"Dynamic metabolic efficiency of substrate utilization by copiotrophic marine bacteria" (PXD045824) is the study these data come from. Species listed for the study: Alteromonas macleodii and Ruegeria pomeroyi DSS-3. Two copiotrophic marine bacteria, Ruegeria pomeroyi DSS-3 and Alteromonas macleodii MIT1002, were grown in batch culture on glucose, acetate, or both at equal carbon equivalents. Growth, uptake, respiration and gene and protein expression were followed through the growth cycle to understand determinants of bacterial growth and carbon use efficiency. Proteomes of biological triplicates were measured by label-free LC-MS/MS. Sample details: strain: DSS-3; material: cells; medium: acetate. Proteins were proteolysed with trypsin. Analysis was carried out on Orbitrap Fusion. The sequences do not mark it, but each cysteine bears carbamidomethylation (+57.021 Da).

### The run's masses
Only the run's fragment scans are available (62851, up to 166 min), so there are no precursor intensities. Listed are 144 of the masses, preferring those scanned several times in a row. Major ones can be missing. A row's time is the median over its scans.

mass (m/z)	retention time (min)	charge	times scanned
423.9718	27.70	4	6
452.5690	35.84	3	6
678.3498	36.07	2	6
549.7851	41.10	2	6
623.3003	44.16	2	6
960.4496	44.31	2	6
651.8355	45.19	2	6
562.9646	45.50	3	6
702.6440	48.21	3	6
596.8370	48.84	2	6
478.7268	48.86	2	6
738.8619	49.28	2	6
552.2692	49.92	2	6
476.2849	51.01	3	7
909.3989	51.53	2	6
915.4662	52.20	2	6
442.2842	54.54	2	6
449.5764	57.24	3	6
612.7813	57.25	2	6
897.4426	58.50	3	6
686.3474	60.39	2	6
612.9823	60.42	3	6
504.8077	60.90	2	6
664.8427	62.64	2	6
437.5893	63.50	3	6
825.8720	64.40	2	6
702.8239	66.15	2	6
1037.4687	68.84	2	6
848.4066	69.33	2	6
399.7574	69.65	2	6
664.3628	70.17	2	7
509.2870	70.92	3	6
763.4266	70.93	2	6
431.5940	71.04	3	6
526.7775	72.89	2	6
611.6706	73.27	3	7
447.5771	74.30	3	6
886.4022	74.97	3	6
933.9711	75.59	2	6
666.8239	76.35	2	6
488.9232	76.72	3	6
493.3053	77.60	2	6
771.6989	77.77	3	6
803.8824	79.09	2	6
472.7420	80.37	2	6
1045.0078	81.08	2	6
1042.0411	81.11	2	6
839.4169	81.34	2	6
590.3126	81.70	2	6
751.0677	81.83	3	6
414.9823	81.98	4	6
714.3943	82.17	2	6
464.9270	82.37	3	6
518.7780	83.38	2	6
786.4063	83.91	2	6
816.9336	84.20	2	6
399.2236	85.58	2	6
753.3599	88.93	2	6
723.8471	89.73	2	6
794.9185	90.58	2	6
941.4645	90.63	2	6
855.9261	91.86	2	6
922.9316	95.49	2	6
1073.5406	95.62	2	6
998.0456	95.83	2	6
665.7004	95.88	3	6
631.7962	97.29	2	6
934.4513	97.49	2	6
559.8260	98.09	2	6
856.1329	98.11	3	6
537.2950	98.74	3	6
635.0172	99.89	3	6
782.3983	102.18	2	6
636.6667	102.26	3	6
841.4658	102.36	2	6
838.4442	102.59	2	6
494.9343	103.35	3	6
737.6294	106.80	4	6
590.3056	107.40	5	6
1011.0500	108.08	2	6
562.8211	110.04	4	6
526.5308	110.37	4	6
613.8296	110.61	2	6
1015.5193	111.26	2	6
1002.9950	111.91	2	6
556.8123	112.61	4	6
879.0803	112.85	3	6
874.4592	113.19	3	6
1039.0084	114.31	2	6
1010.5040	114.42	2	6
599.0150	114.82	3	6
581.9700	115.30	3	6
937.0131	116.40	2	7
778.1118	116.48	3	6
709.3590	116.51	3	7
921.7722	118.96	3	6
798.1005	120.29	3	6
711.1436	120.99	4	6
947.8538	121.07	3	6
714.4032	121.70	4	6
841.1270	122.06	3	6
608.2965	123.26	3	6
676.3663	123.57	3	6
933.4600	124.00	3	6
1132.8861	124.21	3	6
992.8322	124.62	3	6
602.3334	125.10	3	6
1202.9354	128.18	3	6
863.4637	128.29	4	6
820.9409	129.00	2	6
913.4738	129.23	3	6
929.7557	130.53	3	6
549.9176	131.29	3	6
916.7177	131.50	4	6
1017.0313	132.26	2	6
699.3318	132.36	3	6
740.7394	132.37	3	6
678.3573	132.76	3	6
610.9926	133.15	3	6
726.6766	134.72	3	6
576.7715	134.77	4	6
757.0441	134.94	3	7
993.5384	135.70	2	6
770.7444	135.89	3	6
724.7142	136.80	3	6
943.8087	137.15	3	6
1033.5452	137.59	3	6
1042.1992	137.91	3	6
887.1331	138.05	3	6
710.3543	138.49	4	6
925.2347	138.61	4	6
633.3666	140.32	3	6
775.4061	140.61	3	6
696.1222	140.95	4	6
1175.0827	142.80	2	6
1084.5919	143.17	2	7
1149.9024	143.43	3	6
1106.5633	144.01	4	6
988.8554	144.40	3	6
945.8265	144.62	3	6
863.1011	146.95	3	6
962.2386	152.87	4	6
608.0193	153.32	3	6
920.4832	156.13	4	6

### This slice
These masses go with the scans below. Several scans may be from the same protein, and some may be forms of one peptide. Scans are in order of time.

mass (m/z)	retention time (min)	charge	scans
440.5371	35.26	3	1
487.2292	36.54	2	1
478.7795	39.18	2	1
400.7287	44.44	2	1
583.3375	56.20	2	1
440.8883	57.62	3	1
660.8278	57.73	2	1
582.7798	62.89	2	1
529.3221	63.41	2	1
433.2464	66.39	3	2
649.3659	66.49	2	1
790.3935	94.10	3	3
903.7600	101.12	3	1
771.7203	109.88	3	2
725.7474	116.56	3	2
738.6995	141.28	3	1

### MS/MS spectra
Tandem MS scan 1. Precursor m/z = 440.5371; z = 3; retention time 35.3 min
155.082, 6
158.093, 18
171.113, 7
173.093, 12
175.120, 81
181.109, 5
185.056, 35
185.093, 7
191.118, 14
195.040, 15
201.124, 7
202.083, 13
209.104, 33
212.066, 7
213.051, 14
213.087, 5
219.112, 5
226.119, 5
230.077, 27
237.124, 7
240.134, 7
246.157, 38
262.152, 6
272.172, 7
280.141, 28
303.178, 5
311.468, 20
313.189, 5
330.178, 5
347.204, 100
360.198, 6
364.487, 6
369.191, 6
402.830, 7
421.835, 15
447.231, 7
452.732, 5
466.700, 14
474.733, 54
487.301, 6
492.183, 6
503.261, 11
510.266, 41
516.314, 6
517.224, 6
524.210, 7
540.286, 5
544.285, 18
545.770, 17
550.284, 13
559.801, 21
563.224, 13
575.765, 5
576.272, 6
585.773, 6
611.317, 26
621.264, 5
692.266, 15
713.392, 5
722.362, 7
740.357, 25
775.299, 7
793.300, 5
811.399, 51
Ranked matches:
  DNAAHAETYTAR (99%)
Protein: Malate dehydrogenase (SPO2932, Q5LPB6)
Assignments: [(175.120, "y1+"), (246.157, "y2+"), (347.204, "y3+"), (510.266, "y4+"), (611.317, "y5+"), (740.357, "y6+"), (811.399, "y7+"), (474.733, "y8++"), (545.770, "y10++"), (230.077, "b2+"), (158.093, "y1-NH3+"), (330.178, "y3-NH3+"), (212.066, "b2-H2O+"), (213.051, "b2-NH3+"), (492.183, "b5-NH3+"), (563.224, "b6-NH3+"), (692.266, "b7-NH3+"), (202.083, "a2+"), (155.082, "TA-H2O internal"), (173.093, "TA internal"), (181.109, "AH-CO internal"), (209.104, "AH internal"), (280.141, "AAH internal")]

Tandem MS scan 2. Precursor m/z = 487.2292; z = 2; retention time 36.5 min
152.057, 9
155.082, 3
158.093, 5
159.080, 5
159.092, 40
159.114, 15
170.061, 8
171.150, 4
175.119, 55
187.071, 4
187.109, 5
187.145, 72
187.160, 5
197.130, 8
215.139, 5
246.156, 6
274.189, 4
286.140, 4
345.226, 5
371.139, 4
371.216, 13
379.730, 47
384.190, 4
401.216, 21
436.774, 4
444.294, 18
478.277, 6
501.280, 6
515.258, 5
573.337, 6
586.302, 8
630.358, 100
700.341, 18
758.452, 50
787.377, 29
Ranked matches:
  WSNANPER (99%)
Protein: Uncharacterized protein (SPO3605, Q5LMF8)
Assignments: [(175.119, "y1+"), (401.216, "y3+"), (515.258, "y4+"), (586.302, "y5+"), (700.341, "y6+"), (787.377, "y7+"), (158.093, "y1-NH3+"), (384.190, "y3-NH3+"), (371.139, "b3-NH3+"), (159.092, "immonium W")]
Likely co-fragmented peptide: TLKGEVVAR/2 at m/z 486.79, with b2+ 215.139, y2+ 246.156, y3+ 345.226, y4+ 444.294, y5+ 573.337, y6+ 630.358, y7+ 758.452

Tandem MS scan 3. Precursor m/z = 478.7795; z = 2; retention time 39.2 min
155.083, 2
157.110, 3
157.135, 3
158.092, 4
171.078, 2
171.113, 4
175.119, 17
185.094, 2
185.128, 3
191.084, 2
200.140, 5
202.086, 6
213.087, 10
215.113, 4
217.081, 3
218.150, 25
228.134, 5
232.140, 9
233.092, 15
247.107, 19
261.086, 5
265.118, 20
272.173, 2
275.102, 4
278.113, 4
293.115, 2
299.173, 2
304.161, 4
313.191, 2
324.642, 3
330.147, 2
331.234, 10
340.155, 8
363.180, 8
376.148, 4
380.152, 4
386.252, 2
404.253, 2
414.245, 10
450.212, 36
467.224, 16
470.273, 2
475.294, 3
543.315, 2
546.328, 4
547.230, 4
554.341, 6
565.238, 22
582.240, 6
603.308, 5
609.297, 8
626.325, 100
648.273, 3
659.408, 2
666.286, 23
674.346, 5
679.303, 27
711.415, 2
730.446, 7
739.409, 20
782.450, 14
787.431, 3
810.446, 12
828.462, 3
Ranked matches:
  RGVTPDIAK (50%)
  RGVTPDLAK (50%)
The sequence fits with Ile and with Leu.
Protein: Malate dehydrogenase (SPO2932, Q5LPB6)
Assignments (first sequence): [(218.150, "y2+"), (331.234, "y3+"), (543.315, "y5+"), (414.245, "b4+"), (626.325, "b6+"), (739.409, "b7+"), (810.446, "b8+"), (200.140, "y2-H2O+"), (609.297, "b6-NH3+"), (386.252, "a4+"), (711.415, "a7+"), (782.450, "a8+")]
Likely co-fragmented peptide: EYTDSMGR/2 at m/z 479.70, with y1+ 175.119, y2+ 232.140, b2+ 293.115, y3+ 363.180, y4+ 450.212, y5+ 565.238, y6+ 666.286

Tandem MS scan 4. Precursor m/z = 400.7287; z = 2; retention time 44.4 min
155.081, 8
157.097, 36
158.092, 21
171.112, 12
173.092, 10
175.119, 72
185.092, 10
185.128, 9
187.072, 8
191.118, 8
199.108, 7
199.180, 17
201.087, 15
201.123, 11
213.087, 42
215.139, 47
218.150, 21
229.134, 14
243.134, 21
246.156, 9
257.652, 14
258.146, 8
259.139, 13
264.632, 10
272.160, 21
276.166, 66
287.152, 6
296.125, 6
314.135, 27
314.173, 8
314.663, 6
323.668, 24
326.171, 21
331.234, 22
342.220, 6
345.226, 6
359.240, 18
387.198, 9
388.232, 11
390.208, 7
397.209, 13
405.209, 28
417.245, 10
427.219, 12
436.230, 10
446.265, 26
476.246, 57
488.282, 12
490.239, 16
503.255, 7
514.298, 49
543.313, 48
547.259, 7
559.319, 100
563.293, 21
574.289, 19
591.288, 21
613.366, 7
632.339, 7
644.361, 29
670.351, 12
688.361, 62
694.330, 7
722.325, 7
Ranked matches:
  GVTPDIAK (50%)
  GVTPDLAK (50%)
The sequence fits with Ile and with Leu.
Protein: Malate dehydrogenase (SPO2932, Q5LPB6)
Assignments (first sequence): [(218.150, "y2+"), (331.234, "y3+"), (446.265, "y4+"), (543.313, "y5+"), (272.160, "y5++"), (644.361, "y6+"), (157.097, "b2+"), (258.146, "b3+"), (201.123, "y2-NH3+"), (314.173, "y6-NH3++")]
Likely co-fragmented peptide: AFRDTMAETR/3 at m/z 399.86, with y1+ 175.119, y2+ 276.166, y3+ 405.209, y4+ 476.246, b4+ 490.239, b5+ 591.288, b6+ 722.325

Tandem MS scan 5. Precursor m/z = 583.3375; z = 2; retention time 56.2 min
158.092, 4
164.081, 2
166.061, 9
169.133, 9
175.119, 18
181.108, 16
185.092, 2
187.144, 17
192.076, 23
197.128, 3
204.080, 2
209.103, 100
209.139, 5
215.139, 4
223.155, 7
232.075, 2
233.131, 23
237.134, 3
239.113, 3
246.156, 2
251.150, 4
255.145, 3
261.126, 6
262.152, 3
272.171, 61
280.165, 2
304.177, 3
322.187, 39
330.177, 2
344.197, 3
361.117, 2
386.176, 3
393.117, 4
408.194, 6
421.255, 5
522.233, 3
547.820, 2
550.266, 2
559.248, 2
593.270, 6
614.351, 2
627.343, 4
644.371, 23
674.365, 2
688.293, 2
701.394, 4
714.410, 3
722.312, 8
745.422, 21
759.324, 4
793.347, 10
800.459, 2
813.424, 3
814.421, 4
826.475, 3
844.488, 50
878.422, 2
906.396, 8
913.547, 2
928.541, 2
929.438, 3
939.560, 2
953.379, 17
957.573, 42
Ranked matches:
  AHIVTPSITAR (99%)
Protein: Malate dehydrogenase (SPO2932, Q5LPB6)
Assignments: [(175.119, "y1+"), (246.156, "y2+"), (644.371, "y6+"), (745.422, "y7+"), (844.488, "y8+"), (957.573, "y9+"), (547.820, "y10++"), (209.103, "b2+"), (322.187, "b3+"), (421.255, "b4+"), (158.092, "y1-NH3+"), (330.177, "y3-NH3+"), (627.343, "y6-NH3+"), (826.475, "y8-H2O+"), (939.560, "y9-H2O+"), (304.177, "b3-H2O+"), (181.108, "a2+"), (185.092, "PS internal"), (187.144, "IT-CO internal"), (197.128, "IT-H2O internal"), (215.139, "IT internal"), (223.155, "HI-CO internal"), (251.150, "HI internal")]
Likely co-fragmented peptide: M(+15.99)IFAEGDDPR/2 at m/z 583.76, with b2+ 261.126, y2+ 272.171, b3+ 408.194, y5+ 559.248, y6+ 688.293, y7+ 759.324, y8+ 906.396

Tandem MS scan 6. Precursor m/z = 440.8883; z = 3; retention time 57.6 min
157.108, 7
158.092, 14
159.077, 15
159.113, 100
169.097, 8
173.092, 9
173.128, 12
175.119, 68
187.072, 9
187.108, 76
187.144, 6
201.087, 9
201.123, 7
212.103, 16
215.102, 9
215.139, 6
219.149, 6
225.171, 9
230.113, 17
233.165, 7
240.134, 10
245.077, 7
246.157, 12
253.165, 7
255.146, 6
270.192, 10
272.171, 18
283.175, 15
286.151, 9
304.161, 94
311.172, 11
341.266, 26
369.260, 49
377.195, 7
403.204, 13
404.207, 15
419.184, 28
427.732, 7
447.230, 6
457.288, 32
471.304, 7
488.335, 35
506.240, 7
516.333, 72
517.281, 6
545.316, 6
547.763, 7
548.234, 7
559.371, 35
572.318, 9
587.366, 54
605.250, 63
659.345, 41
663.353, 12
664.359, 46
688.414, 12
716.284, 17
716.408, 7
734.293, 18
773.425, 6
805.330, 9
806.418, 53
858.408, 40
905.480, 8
Ranked matches:
  RLVFAEGEDER (99%)
Protein: Malate dehydrogenase (SPO2932, Q5LPB6)
Assignments: [(175.119, "y1+"), (304.161, "y2+"), (419.184, "y3+"), (548.234, "y4+"), (605.250, "y5+"), (734.293, "y6+"), (805.330, "y7+"), (270.192, "b2+"), (369.260, "b3+"), (516.333, "b4+"), (587.366, "b5+"), (716.408, "b6+"), (773.425, "b7+"), (157.108, "y1-H2O+"), (158.092, "y1-NH3+"), (286.151, "y2-H2O+"), (716.284, "y6-H2O+"), (253.165, "b2-NH3+"), (341.266, "a3+"), (488.335, "a4+"), (559.371, "a5+"), (688.414, "a6+"), (159.077, "EG-CO internal"), (173.092, "AE-CO internal"), (187.072, "EG internal"), (201.087, "AE internal"), (245.077, "ED internal")]
Likely co-fragmented peptide: SVAGTVFSDGKPR/3 at m/z 440.90, with b2+ 187.108, y2+ 272.171, y4+ 457.288, y5+ 572.318, y6+ 659.345, y7+ 806.418, y8+ 905.480

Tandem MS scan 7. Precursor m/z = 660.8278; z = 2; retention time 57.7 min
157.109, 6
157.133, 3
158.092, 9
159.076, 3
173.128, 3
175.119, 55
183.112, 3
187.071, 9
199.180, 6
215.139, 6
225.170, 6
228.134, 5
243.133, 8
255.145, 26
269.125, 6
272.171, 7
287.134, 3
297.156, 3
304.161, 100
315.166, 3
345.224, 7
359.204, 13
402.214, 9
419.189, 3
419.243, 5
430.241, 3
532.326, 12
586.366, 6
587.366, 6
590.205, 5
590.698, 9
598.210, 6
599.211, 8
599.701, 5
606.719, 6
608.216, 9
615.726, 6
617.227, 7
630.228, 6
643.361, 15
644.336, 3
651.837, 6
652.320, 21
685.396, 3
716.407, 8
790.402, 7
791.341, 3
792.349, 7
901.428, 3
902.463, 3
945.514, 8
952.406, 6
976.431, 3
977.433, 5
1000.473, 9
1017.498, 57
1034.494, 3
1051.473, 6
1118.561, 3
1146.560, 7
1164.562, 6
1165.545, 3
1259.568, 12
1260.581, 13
Same neutral mass as scan 6, at another charge and at about the same time. Shared peaks include scan 6's b5+, b6+, y1+, y2+ and y3+.
Ranked matches:
  RLVFAEGEDER (99%)
Protein: Malate dehydrogenase (SPO2932, Q5LPB6)
Assignments: [(175.119, "y1+"), (304.161, "y2+"), (419.189, "y3+"), (952.406, "y8+"), (1051.473, "y9+"), (1164.562, "y10+"), (587.366, "b5+"), (716.407, "b6+"), (902.463, "b8+"), (1017.498, "b9+"), (157.109, "y1-H2O+"), (158.092, "y1-NH3+"), (287.134, "y2-NH3+"), (1000.473, "b9-NH3+"), (652.320, "parent-NH3++"), (159.076, "EG-CO internal"), (187.071, "EG internal")]

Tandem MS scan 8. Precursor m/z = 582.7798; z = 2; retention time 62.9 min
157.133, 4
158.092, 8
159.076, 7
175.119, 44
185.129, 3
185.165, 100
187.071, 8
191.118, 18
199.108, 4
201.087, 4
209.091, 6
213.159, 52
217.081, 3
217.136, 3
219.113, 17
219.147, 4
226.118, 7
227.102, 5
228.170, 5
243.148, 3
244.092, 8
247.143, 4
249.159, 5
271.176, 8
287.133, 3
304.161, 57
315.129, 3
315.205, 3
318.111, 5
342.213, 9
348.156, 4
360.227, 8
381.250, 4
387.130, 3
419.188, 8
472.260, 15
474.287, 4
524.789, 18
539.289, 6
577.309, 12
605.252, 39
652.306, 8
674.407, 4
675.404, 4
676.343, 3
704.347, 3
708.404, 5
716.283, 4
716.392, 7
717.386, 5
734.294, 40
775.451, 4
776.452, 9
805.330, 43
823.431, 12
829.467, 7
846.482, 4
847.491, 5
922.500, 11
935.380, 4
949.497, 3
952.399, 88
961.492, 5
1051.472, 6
Against scan 7, the neutral mass is about 156.10 Da lighter. Shared peaks include scan 7's y1+, y2+, y3+, y8+ and y9+.
Ranked matches:
  LVFAEGEDER (99%)
Protein: Malate dehydrogenase (SPO2932, Q5LPB6)
Assignments: [(175.119, "y1+"), (304.161, "y2+"), (419.188, "y3+"), (605.252, "y5+"), (734.294, "y6+"), (805.330, "y7+"), (952.399, "y8+"), (1051.472, "y9+"), (213.159, "b2+"), (360.227, "b3+"), (158.092, "y1-NH3+"), (287.133, "y2-NH3+"), (716.283, "y6-H2O+"), (935.380, "y8-NH3+"), (342.213, "b3-H2O+"), (185.165, "a2+"), (159.076, "EG-CO internal"), (187.071, "EG internal"), (191.118, "FA-CO internal"), (201.087, "AE internal"), (219.113, "FA internal"), (219.147, "VF-CO internal"), (247.143, "VF internal"), (348.156, "FAE internal")]

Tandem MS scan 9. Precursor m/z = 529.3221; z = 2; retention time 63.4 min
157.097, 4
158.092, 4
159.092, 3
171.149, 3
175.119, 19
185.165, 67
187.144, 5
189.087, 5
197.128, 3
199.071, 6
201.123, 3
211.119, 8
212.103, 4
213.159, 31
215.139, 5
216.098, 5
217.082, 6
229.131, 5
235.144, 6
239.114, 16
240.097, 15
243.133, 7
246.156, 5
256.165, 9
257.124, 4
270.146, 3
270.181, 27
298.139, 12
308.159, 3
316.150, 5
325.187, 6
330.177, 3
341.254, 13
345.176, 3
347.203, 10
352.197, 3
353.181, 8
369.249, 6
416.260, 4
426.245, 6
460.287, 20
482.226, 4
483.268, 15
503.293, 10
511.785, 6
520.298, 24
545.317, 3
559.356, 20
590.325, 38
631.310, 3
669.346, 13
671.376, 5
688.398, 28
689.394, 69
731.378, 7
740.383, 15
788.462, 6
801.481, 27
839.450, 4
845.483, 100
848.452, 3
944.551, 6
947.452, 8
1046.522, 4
Ranked matches:
  LVGVVSSAVAR (99%)
Protein: Malate dehydrogenase (SPO2932, Q5LPB6)
Assignments: [(175.119, "y1+"), (246.156, "y2+"), (416.260, "y4+"), (503.293, "y5+"), (590.325, "y6+"), (689.394, "y7+"), (788.462, "y8+"), (845.483, "y9+"), (944.551, "y10+"), (213.159, "b2+"), (270.181, "b3+"), (369.249, "b4+"), (158.092, "y1-NH3+"), (229.131, "y2-NH3+"), (185.165, "a2+"), (341.254, "a4+"), (157.097, "VG internal"), (256.165, "VGV internal"), (345.176, "VSSA internal")]
Likely co-fragmented peptide: DTVAWGPGPR/2 at m/z 528.27, with b2+ 217.082, b3+ 316.150, y4+ 426.245, y5+ 483.268, y6+ 669.346, y7+ 740.383, y8+ 839.450

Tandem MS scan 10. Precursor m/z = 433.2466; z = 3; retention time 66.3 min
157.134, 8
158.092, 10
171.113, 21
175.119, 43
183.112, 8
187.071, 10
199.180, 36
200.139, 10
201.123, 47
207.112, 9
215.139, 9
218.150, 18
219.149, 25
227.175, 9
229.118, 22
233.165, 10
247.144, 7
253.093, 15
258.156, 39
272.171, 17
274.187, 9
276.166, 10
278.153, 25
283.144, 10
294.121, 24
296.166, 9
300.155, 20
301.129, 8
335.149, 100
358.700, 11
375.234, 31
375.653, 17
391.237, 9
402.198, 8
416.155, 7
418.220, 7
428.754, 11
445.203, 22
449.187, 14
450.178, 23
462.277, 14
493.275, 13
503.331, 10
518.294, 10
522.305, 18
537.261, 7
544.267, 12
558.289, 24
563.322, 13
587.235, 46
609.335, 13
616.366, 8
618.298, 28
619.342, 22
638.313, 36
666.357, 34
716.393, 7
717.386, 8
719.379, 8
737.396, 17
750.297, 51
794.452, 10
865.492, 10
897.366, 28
Ranked matches:
  QAIEILDSRPR (90%)
Protein: Malate dehydrogenase (SPO2932, Q5LPB6)
Assignments: [(175.119, "y1+"), (272.171, "y2+"), (258.156, "y4++"), (428.754, "y7++"), (493.275, "y8++"), (158.092, "y1-NH3+")]
Likely co-fragmented peptide: VADLFYHDCR/3 at m/z 432.53, with b2+ 171.113, y2+ 335.149, y3+ 450.178, y4+ 587.235, y5+ 750.297, y6+ 897.366

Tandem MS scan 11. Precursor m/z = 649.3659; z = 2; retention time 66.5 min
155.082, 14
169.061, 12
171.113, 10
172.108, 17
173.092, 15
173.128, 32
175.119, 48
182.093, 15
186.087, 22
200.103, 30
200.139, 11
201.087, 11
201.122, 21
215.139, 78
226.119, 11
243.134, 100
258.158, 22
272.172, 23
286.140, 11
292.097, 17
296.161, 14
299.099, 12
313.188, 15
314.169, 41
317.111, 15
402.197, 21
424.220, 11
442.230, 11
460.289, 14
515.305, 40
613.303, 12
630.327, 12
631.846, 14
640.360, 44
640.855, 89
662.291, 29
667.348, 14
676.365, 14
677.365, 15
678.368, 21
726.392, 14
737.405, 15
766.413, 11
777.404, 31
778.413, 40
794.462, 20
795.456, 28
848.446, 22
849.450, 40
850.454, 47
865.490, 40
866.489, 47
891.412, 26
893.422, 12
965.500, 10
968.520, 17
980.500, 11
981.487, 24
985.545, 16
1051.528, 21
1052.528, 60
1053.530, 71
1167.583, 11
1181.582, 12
Ranked matches:
  QAIEILDSRPR (99%)
Protein: Malate dehydrogenase (SPO2932, Q5LPB6)
Assignments: [(175.119, "y1+"), (272.172, "y2+"), (515.305, "y4+"), (630.327, "y5+"), (985.545, "y8+"), (200.103, "b2+"), (313.188, "b3+"), (442.230, "b4+"), (613.303, "y5-NH3+"), (726.392, "y6-NH3+"), (968.520, "y8-NH3+"), (182.093, "b2-H2O+"), (296.161, "b3-NH3+"), (424.220, "b4-H2O+"), (172.108, "a2+"), (640.360, "parent-H2O++"), (640.855, "parent-NH3++"), (314.169, "AIE internal")]

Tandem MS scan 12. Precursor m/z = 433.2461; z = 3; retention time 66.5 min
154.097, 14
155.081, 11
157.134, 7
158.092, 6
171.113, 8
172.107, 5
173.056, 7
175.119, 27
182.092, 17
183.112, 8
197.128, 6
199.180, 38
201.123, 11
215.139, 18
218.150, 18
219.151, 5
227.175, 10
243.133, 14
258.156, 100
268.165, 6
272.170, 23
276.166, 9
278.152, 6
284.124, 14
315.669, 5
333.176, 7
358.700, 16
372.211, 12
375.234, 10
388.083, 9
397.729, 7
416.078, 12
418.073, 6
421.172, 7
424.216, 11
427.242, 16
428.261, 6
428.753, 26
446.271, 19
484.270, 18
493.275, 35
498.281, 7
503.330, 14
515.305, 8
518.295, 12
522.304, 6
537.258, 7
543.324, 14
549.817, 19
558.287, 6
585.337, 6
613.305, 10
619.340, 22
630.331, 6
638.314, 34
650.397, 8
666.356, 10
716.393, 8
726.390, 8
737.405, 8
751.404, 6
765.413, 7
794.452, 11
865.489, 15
Same neutral mass as scan 11, in a different charge state and at about the same time. Shared peaks include scan 11's y1+, y2+, y4+ and y5+.
Ranked matches:
  QAIEILDSRPR (99%)
Protein: Malate dehydrogenase (SPO2932, Q5LPB6)
Assignments: [(175.119, "y1+"), (272.170, "y2+"), (515.305, "y4+"), (258.156, "y4++"), (630.331, "y5+"), (315.669, "y5++"), (372.211, "y6++"), (428.753, "y7++"), (493.275, "y8++"), (549.817, "y9++"), (585.337, "y10++"), (158.092, "y1-NH3+"), (498.281, "y4-NH3+"), (613.305, "y5-NH3+"), (726.390, "y6-NH3+"), (484.270, "y8-H2O++"), (182.092, "b2-H2O+"), (424.216, "b4-H2O+"), (765.413, "b7-H2O+"), (172.107, "a2+"), (427.242, "parent-H2O+++"), (199.180, "IL-CO internal"), (215.139, "IE-CO internal"), (227.175, "IL internal"), (243.133, "IE internal")]

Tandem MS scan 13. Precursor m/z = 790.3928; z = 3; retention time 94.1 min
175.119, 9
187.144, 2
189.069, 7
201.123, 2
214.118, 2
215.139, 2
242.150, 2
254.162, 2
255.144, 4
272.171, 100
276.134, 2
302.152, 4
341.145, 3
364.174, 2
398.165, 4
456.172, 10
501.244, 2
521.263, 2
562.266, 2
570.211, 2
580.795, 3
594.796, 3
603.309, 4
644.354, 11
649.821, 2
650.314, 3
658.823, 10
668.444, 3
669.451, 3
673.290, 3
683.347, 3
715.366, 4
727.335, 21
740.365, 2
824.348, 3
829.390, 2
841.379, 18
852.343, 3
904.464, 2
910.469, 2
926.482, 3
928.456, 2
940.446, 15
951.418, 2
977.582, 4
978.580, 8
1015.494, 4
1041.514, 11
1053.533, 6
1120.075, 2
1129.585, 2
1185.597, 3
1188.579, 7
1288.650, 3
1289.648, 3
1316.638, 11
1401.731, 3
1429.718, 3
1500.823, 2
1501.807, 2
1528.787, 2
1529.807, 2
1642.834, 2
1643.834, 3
Ranked matches:
  MGLSVRPGQDFQIVNPENDPR (99%)
Protein: Malate dehydrogenase (SPO2932, Q5LPB6)
Assignments: [(175.119, "y1+"), (272.171, "y2+"), (501.244, "y4+"), (727.335, "y6+"), (364.174, "y6++"), (841.379, "y7+"), (940.446, "y8+"), (1053.533, "y9+"), (189.069, "b2+"), (302.152, "b3+"), (644.354, "b6+"), (926.482, "b9+"), (1041.514, "b10+"), (521.263, "b10++"), (1188.579, "b11+"), (594.796, "b11++"), (1316.638, "b12+"), (658.823, "b12++"), (1429.718, "b13+"), (715.366, "b13++"), (1528.787, "b14+"), (1642.834, "b15+"), (254.162, "y2-H2O+"), (255.144, "y2-NH3+"), (824.348, "y7-NH3+"), (649.821, "b12-H2O++"), (650.314, "b12-NH3++"), (1288.650, "a12+"), (1401.731, "a13+"), (201.123, "LS internal"), (214.118, "VN internal"), (242.150, "QI internal"), (276.134, "FQ internal"), (341.145, "NPE internal"), (398.165, "PGQD internal"), (456.172, "PEND internal"), (673.290, "PGQDFQ internal"), (1289.648, "a12+ M+1"), (1643.834, "b15+ M+1")]

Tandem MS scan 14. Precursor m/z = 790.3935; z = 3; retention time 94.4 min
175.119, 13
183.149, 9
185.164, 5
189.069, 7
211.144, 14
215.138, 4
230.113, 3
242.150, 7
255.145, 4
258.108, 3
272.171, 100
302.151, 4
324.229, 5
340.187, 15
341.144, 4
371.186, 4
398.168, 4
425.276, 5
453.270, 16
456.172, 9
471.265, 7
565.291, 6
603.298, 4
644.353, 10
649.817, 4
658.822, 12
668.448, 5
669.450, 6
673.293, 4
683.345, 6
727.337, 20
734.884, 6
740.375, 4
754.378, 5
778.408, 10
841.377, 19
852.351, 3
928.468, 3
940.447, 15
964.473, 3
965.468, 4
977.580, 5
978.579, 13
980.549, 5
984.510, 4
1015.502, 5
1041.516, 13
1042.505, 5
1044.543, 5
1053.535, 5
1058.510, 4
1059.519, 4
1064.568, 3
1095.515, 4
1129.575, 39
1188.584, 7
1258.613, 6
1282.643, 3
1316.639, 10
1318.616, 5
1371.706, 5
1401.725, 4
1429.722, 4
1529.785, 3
The same precursor as scan 13 and at about the same time. Shared peaks include scan 13's b12++, b13+, y1+, y2+, y6+, y7+, y8+ and y9+.
Ranked matches:
  MGLSVRPGQDFQIVNPENDPR (99%)
Protein: Malate dehydrogenase (SPO2932, Q5LPB6)
Assignments: [(175.119, "y1+"), (272.171, "y2+"), (727.337, "y6+"), (841.377, "y7+"), (940.447, "y8+"), (1053.535, "y9+"), (189.069, "b2+"), (302.151, "b3+"), (644.353, "b6+"), (1041.516, "b10+"), (1188.584, "b11+"), (1316.639, "b12+"), (658.822, "b12++"), (1429.722, "b13+"), (255.145, "y2-NH3+"), (649.817, "b12-H2O++"), (1401.725, "a13+"), (242.150, "QI internal"), (341.144, "NPE internal"), (398.168, "PGQD internal"), (456.172, "PEND internal"), (673.293, "PGQDFQ internal")]

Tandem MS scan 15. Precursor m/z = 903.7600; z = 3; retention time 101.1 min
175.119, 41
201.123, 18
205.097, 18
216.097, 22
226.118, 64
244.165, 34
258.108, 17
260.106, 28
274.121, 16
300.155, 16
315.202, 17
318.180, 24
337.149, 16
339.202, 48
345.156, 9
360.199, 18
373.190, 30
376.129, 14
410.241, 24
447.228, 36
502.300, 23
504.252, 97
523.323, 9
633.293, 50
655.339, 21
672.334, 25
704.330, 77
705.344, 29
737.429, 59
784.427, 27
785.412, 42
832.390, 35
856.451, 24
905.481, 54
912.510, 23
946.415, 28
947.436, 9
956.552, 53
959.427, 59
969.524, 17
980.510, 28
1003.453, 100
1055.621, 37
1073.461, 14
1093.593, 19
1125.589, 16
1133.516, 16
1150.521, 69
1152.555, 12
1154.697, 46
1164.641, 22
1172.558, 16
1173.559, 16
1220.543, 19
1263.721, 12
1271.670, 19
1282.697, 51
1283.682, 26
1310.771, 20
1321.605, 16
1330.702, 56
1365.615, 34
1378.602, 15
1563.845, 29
Ranked matches:
  FGIEPQIALCSQSQFGNQAEGSGQR (99%)
Protein: Malate dehydrogenase (SPO2932, Q5LPB6)
Assignments: [(175.119, "y1+"), (360.199, "y3+"), (504.252, "y5+"), (633.293, "y6+"), (704.330, "y7+"), (832.390, "y8+"), (1003.453, "y10+"), (1150.521, "y11+"), (1365.615, "y13+"), (205.097, "b2+"), (318.180, "b3+"), (447.228, "b4+"), (672.334, "b6+"), (785.412, "b7+"), (856.451, "b8+"), (258.108, "AEG internal"), (300.155, "GIE internal"), (339.202, "PQI internal"), (345.156, "ALC internal"), (376.129, "CSQ internal"), (410.241, "PQIA internal"), (523.323, "PQIAL internal")]
Likely co-fragmented peptide: ATQLMVALGADPAPLPSR/2 at m/z 904.49, with y7+ 737.429, y10+ 980.510, y11+ 1093.593, y12+ 1164.641

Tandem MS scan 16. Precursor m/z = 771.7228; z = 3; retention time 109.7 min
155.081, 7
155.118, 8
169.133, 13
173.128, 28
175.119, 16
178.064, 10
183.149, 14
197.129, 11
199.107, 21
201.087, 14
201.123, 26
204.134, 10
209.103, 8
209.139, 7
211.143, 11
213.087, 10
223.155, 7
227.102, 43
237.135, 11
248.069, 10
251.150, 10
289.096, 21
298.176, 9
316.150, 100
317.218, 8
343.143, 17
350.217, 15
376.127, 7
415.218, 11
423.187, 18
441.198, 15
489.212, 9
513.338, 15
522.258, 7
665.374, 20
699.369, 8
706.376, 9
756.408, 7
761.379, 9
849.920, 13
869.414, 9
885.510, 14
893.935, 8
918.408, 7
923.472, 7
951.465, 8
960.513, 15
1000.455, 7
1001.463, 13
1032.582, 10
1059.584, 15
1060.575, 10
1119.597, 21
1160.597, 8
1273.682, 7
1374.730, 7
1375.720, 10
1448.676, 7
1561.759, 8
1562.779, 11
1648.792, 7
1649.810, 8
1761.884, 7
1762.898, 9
Ranked matches:
  LSCQIEAHPDLDGLVLHVPEA (90%)
Protein: Iron-sulfur cluster-binding protein (SPO0766, Q5LVD6)
Assignments: [(316.150, "y3+"), (415.218, "y4+"), (1374.730, "y13+"), (201.123, "b2+"), (489.212, "b4+"), (1648.792, "b15+"), (1761.884, "b16+"), (201.087, "y2-H2O+"), (343.143, "b3-H2O+"), (173.128, "a2+"), (350.217, "VLH internal"), (376.127, "SCQ internal"), (441.198, "PDLD internal"), (1762.898, "b16+ M+1")]

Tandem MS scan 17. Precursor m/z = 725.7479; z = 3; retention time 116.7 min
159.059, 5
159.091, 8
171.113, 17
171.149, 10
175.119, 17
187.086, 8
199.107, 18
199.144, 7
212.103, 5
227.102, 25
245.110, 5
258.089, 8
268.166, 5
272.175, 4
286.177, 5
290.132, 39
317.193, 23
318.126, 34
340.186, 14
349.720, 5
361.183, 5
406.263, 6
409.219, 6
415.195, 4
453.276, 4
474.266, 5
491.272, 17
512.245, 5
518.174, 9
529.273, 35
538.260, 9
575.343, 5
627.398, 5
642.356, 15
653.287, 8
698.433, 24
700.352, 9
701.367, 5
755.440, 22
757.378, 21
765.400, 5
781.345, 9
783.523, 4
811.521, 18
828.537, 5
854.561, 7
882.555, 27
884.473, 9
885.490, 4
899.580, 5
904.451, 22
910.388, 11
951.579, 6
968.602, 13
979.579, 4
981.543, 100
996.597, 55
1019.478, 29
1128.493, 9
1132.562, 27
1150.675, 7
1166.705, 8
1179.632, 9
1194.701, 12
Ranked matches:
  RPIIFALANPTPEILPDAAR (99%)
Protein: Malate dehydrogenase (SPO2932, Q5LPB6)
Assignments: [(175.119, "y1+"), (317.193, "y3+"), (529.273, "y5+"), (642.356, "y6+"), (755.440, "y7+"), (981.543, "y9+"), (491.272, "y9++"), (1179.632, "y11+"), (627.398, "b5+"), (698.433, "b6+"), (349.720, "b6++"), (811.521, "b7+"), (406.263, "b7++"), (882.555, "b8+"), (996.597, "b9+"), (1194.701, "b11+"), (415.195, "y4-NH3+"), (512.245, "y5-NH3+"), (979.579, "b9-NH3+"), (783.523, "a7+"), (854.561, "a8+"), (968.602, "a9+"), (1166.705, "a11+"), (171.113, "PT-CO internal"), (199.107, "PT internal"), (212.103, "NP internal"), (227.102, "PE internal"), (340.186, "PEI internal")]
Likely co-fragmented peptide: VVSMPCMELFAEQDEAYR/3 at m/z 725.66, with b2+ 199.144, b3+ 286.177, y3+ 409.219, y4+ 538.260, y5+ 653.287, y6+ 781.345, y7+ 910.388, y9+ 1128.493

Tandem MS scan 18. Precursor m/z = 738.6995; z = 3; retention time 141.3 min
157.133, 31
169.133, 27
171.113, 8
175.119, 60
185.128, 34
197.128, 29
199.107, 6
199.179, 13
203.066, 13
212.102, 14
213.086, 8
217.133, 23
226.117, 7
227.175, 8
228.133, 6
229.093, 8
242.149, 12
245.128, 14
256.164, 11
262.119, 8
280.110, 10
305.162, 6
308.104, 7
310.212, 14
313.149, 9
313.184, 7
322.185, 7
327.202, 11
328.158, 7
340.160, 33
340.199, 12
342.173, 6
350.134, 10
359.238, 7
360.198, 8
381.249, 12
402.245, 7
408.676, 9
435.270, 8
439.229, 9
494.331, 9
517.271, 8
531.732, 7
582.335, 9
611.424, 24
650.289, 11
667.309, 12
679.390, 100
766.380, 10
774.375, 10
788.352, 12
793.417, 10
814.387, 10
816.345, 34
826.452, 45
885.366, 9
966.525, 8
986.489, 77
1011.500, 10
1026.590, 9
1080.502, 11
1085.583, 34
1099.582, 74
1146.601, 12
Ranked matches:
  SDFPNQVNNVLCFPFIFR (99%)
Protein: Malate dehydrogenase (SPO2932, Q5LPB6)
Assignments: [(175.119, "y1+"), (322.185, "y2+"), (435.270, "y3+"), (582.335, "y4+"), (679.390, "y5+"), (340.199, "y5++"), (826.452, "y6+"), (986.489, "y7+"), (1099.582, "y8+"), (203.066, "b2+"), (350.134, "b3+"), (788.352, "b7+"), (305.162, "y2-NH3+"), (885.366, "b8-NH3+"), (212.102, "PN internal"), (217.133, "FP-CO internal"), (228.133, "QV internal"), (229.093, "NN internal"), (245.128, "FP internal"), (280.110, "CF-CO internal"), (308.104, "CF internal"), (327.202, "NVL internal"), (328.158, "VNN internal"), (340.160, "PNQ internal"), (439.229, "PNQV internal"), (667.309, "PNQVNN internal")]

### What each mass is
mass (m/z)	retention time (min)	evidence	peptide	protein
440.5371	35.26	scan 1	DNAAHAETYTAR	Malate dehydrogenase (Q5LPB6)
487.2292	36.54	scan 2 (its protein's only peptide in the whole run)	WSNANPER	Uncharacterized protein (Q5LMF8) (rests on one peptide)
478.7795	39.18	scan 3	RGVTPDIAK (I or L uncertain)	Malate dehydrogenase (Q5LPB6)
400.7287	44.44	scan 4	GVTPDIAK (I or L uncertain)	Malate dehydrogenase (Q5LPB6)
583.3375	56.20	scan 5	AHIVTPSITAR	Malate dehydrogenase (Q5LPB6)
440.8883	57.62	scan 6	RLVFAEGEDER	Malate dehydrogenase (Q5LPB6)
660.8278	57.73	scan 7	RLVFAEGEDER	Malate dehydrogenase (Q5LPB6)
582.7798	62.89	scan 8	LVFAEGEDER	Malate dehydrogenase (Q5LPB6)
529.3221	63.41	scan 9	LVGVVSSAVAR	Malate dehydrogenase (Q5LPB6)
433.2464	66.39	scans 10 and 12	QAIEILDSRPR	Malate dehydrogenase (Q5LPB6)
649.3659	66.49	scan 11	QAIEILDSRPR	Malate dehydrogenase (Q5LPB6)
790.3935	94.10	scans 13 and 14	MGLSVRPGQDFQIVNPENDPR	Malate dehydrogenase (Q5LPB6)
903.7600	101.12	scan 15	FGIEPQIALCSQSQFGNQAEGSGQR	Malate dehydrogenase (Q5LPB6)
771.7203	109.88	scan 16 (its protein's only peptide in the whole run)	LSCQIEAHPDLDGLVLHVPEA	Iron-sulfur cluster-binding protein (Q5LVD6) (rests on one peptide)
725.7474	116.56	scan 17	RPIIFALANPTPEILPDAAR	Malate dehydrogenase (Q5LPB6)
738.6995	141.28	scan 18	SDFPNQVNNVLCFPFIFR	Malate dehydrogenase (Q5LPB6)

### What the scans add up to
- Scans 1, 3, 4, 5, 6, 7, 8, 9, 10, 11, 12, 13, 14, 15, 17 and 18: 12 peptides of Malate dehydrogenase (SPO2932, Q5LPB6). These scans cover residues 54-65, 281-300, 313-330, 389-399, 445-455, 487-507, 522-530, 623-647, 650-660 and 730-740 of its 757 residues.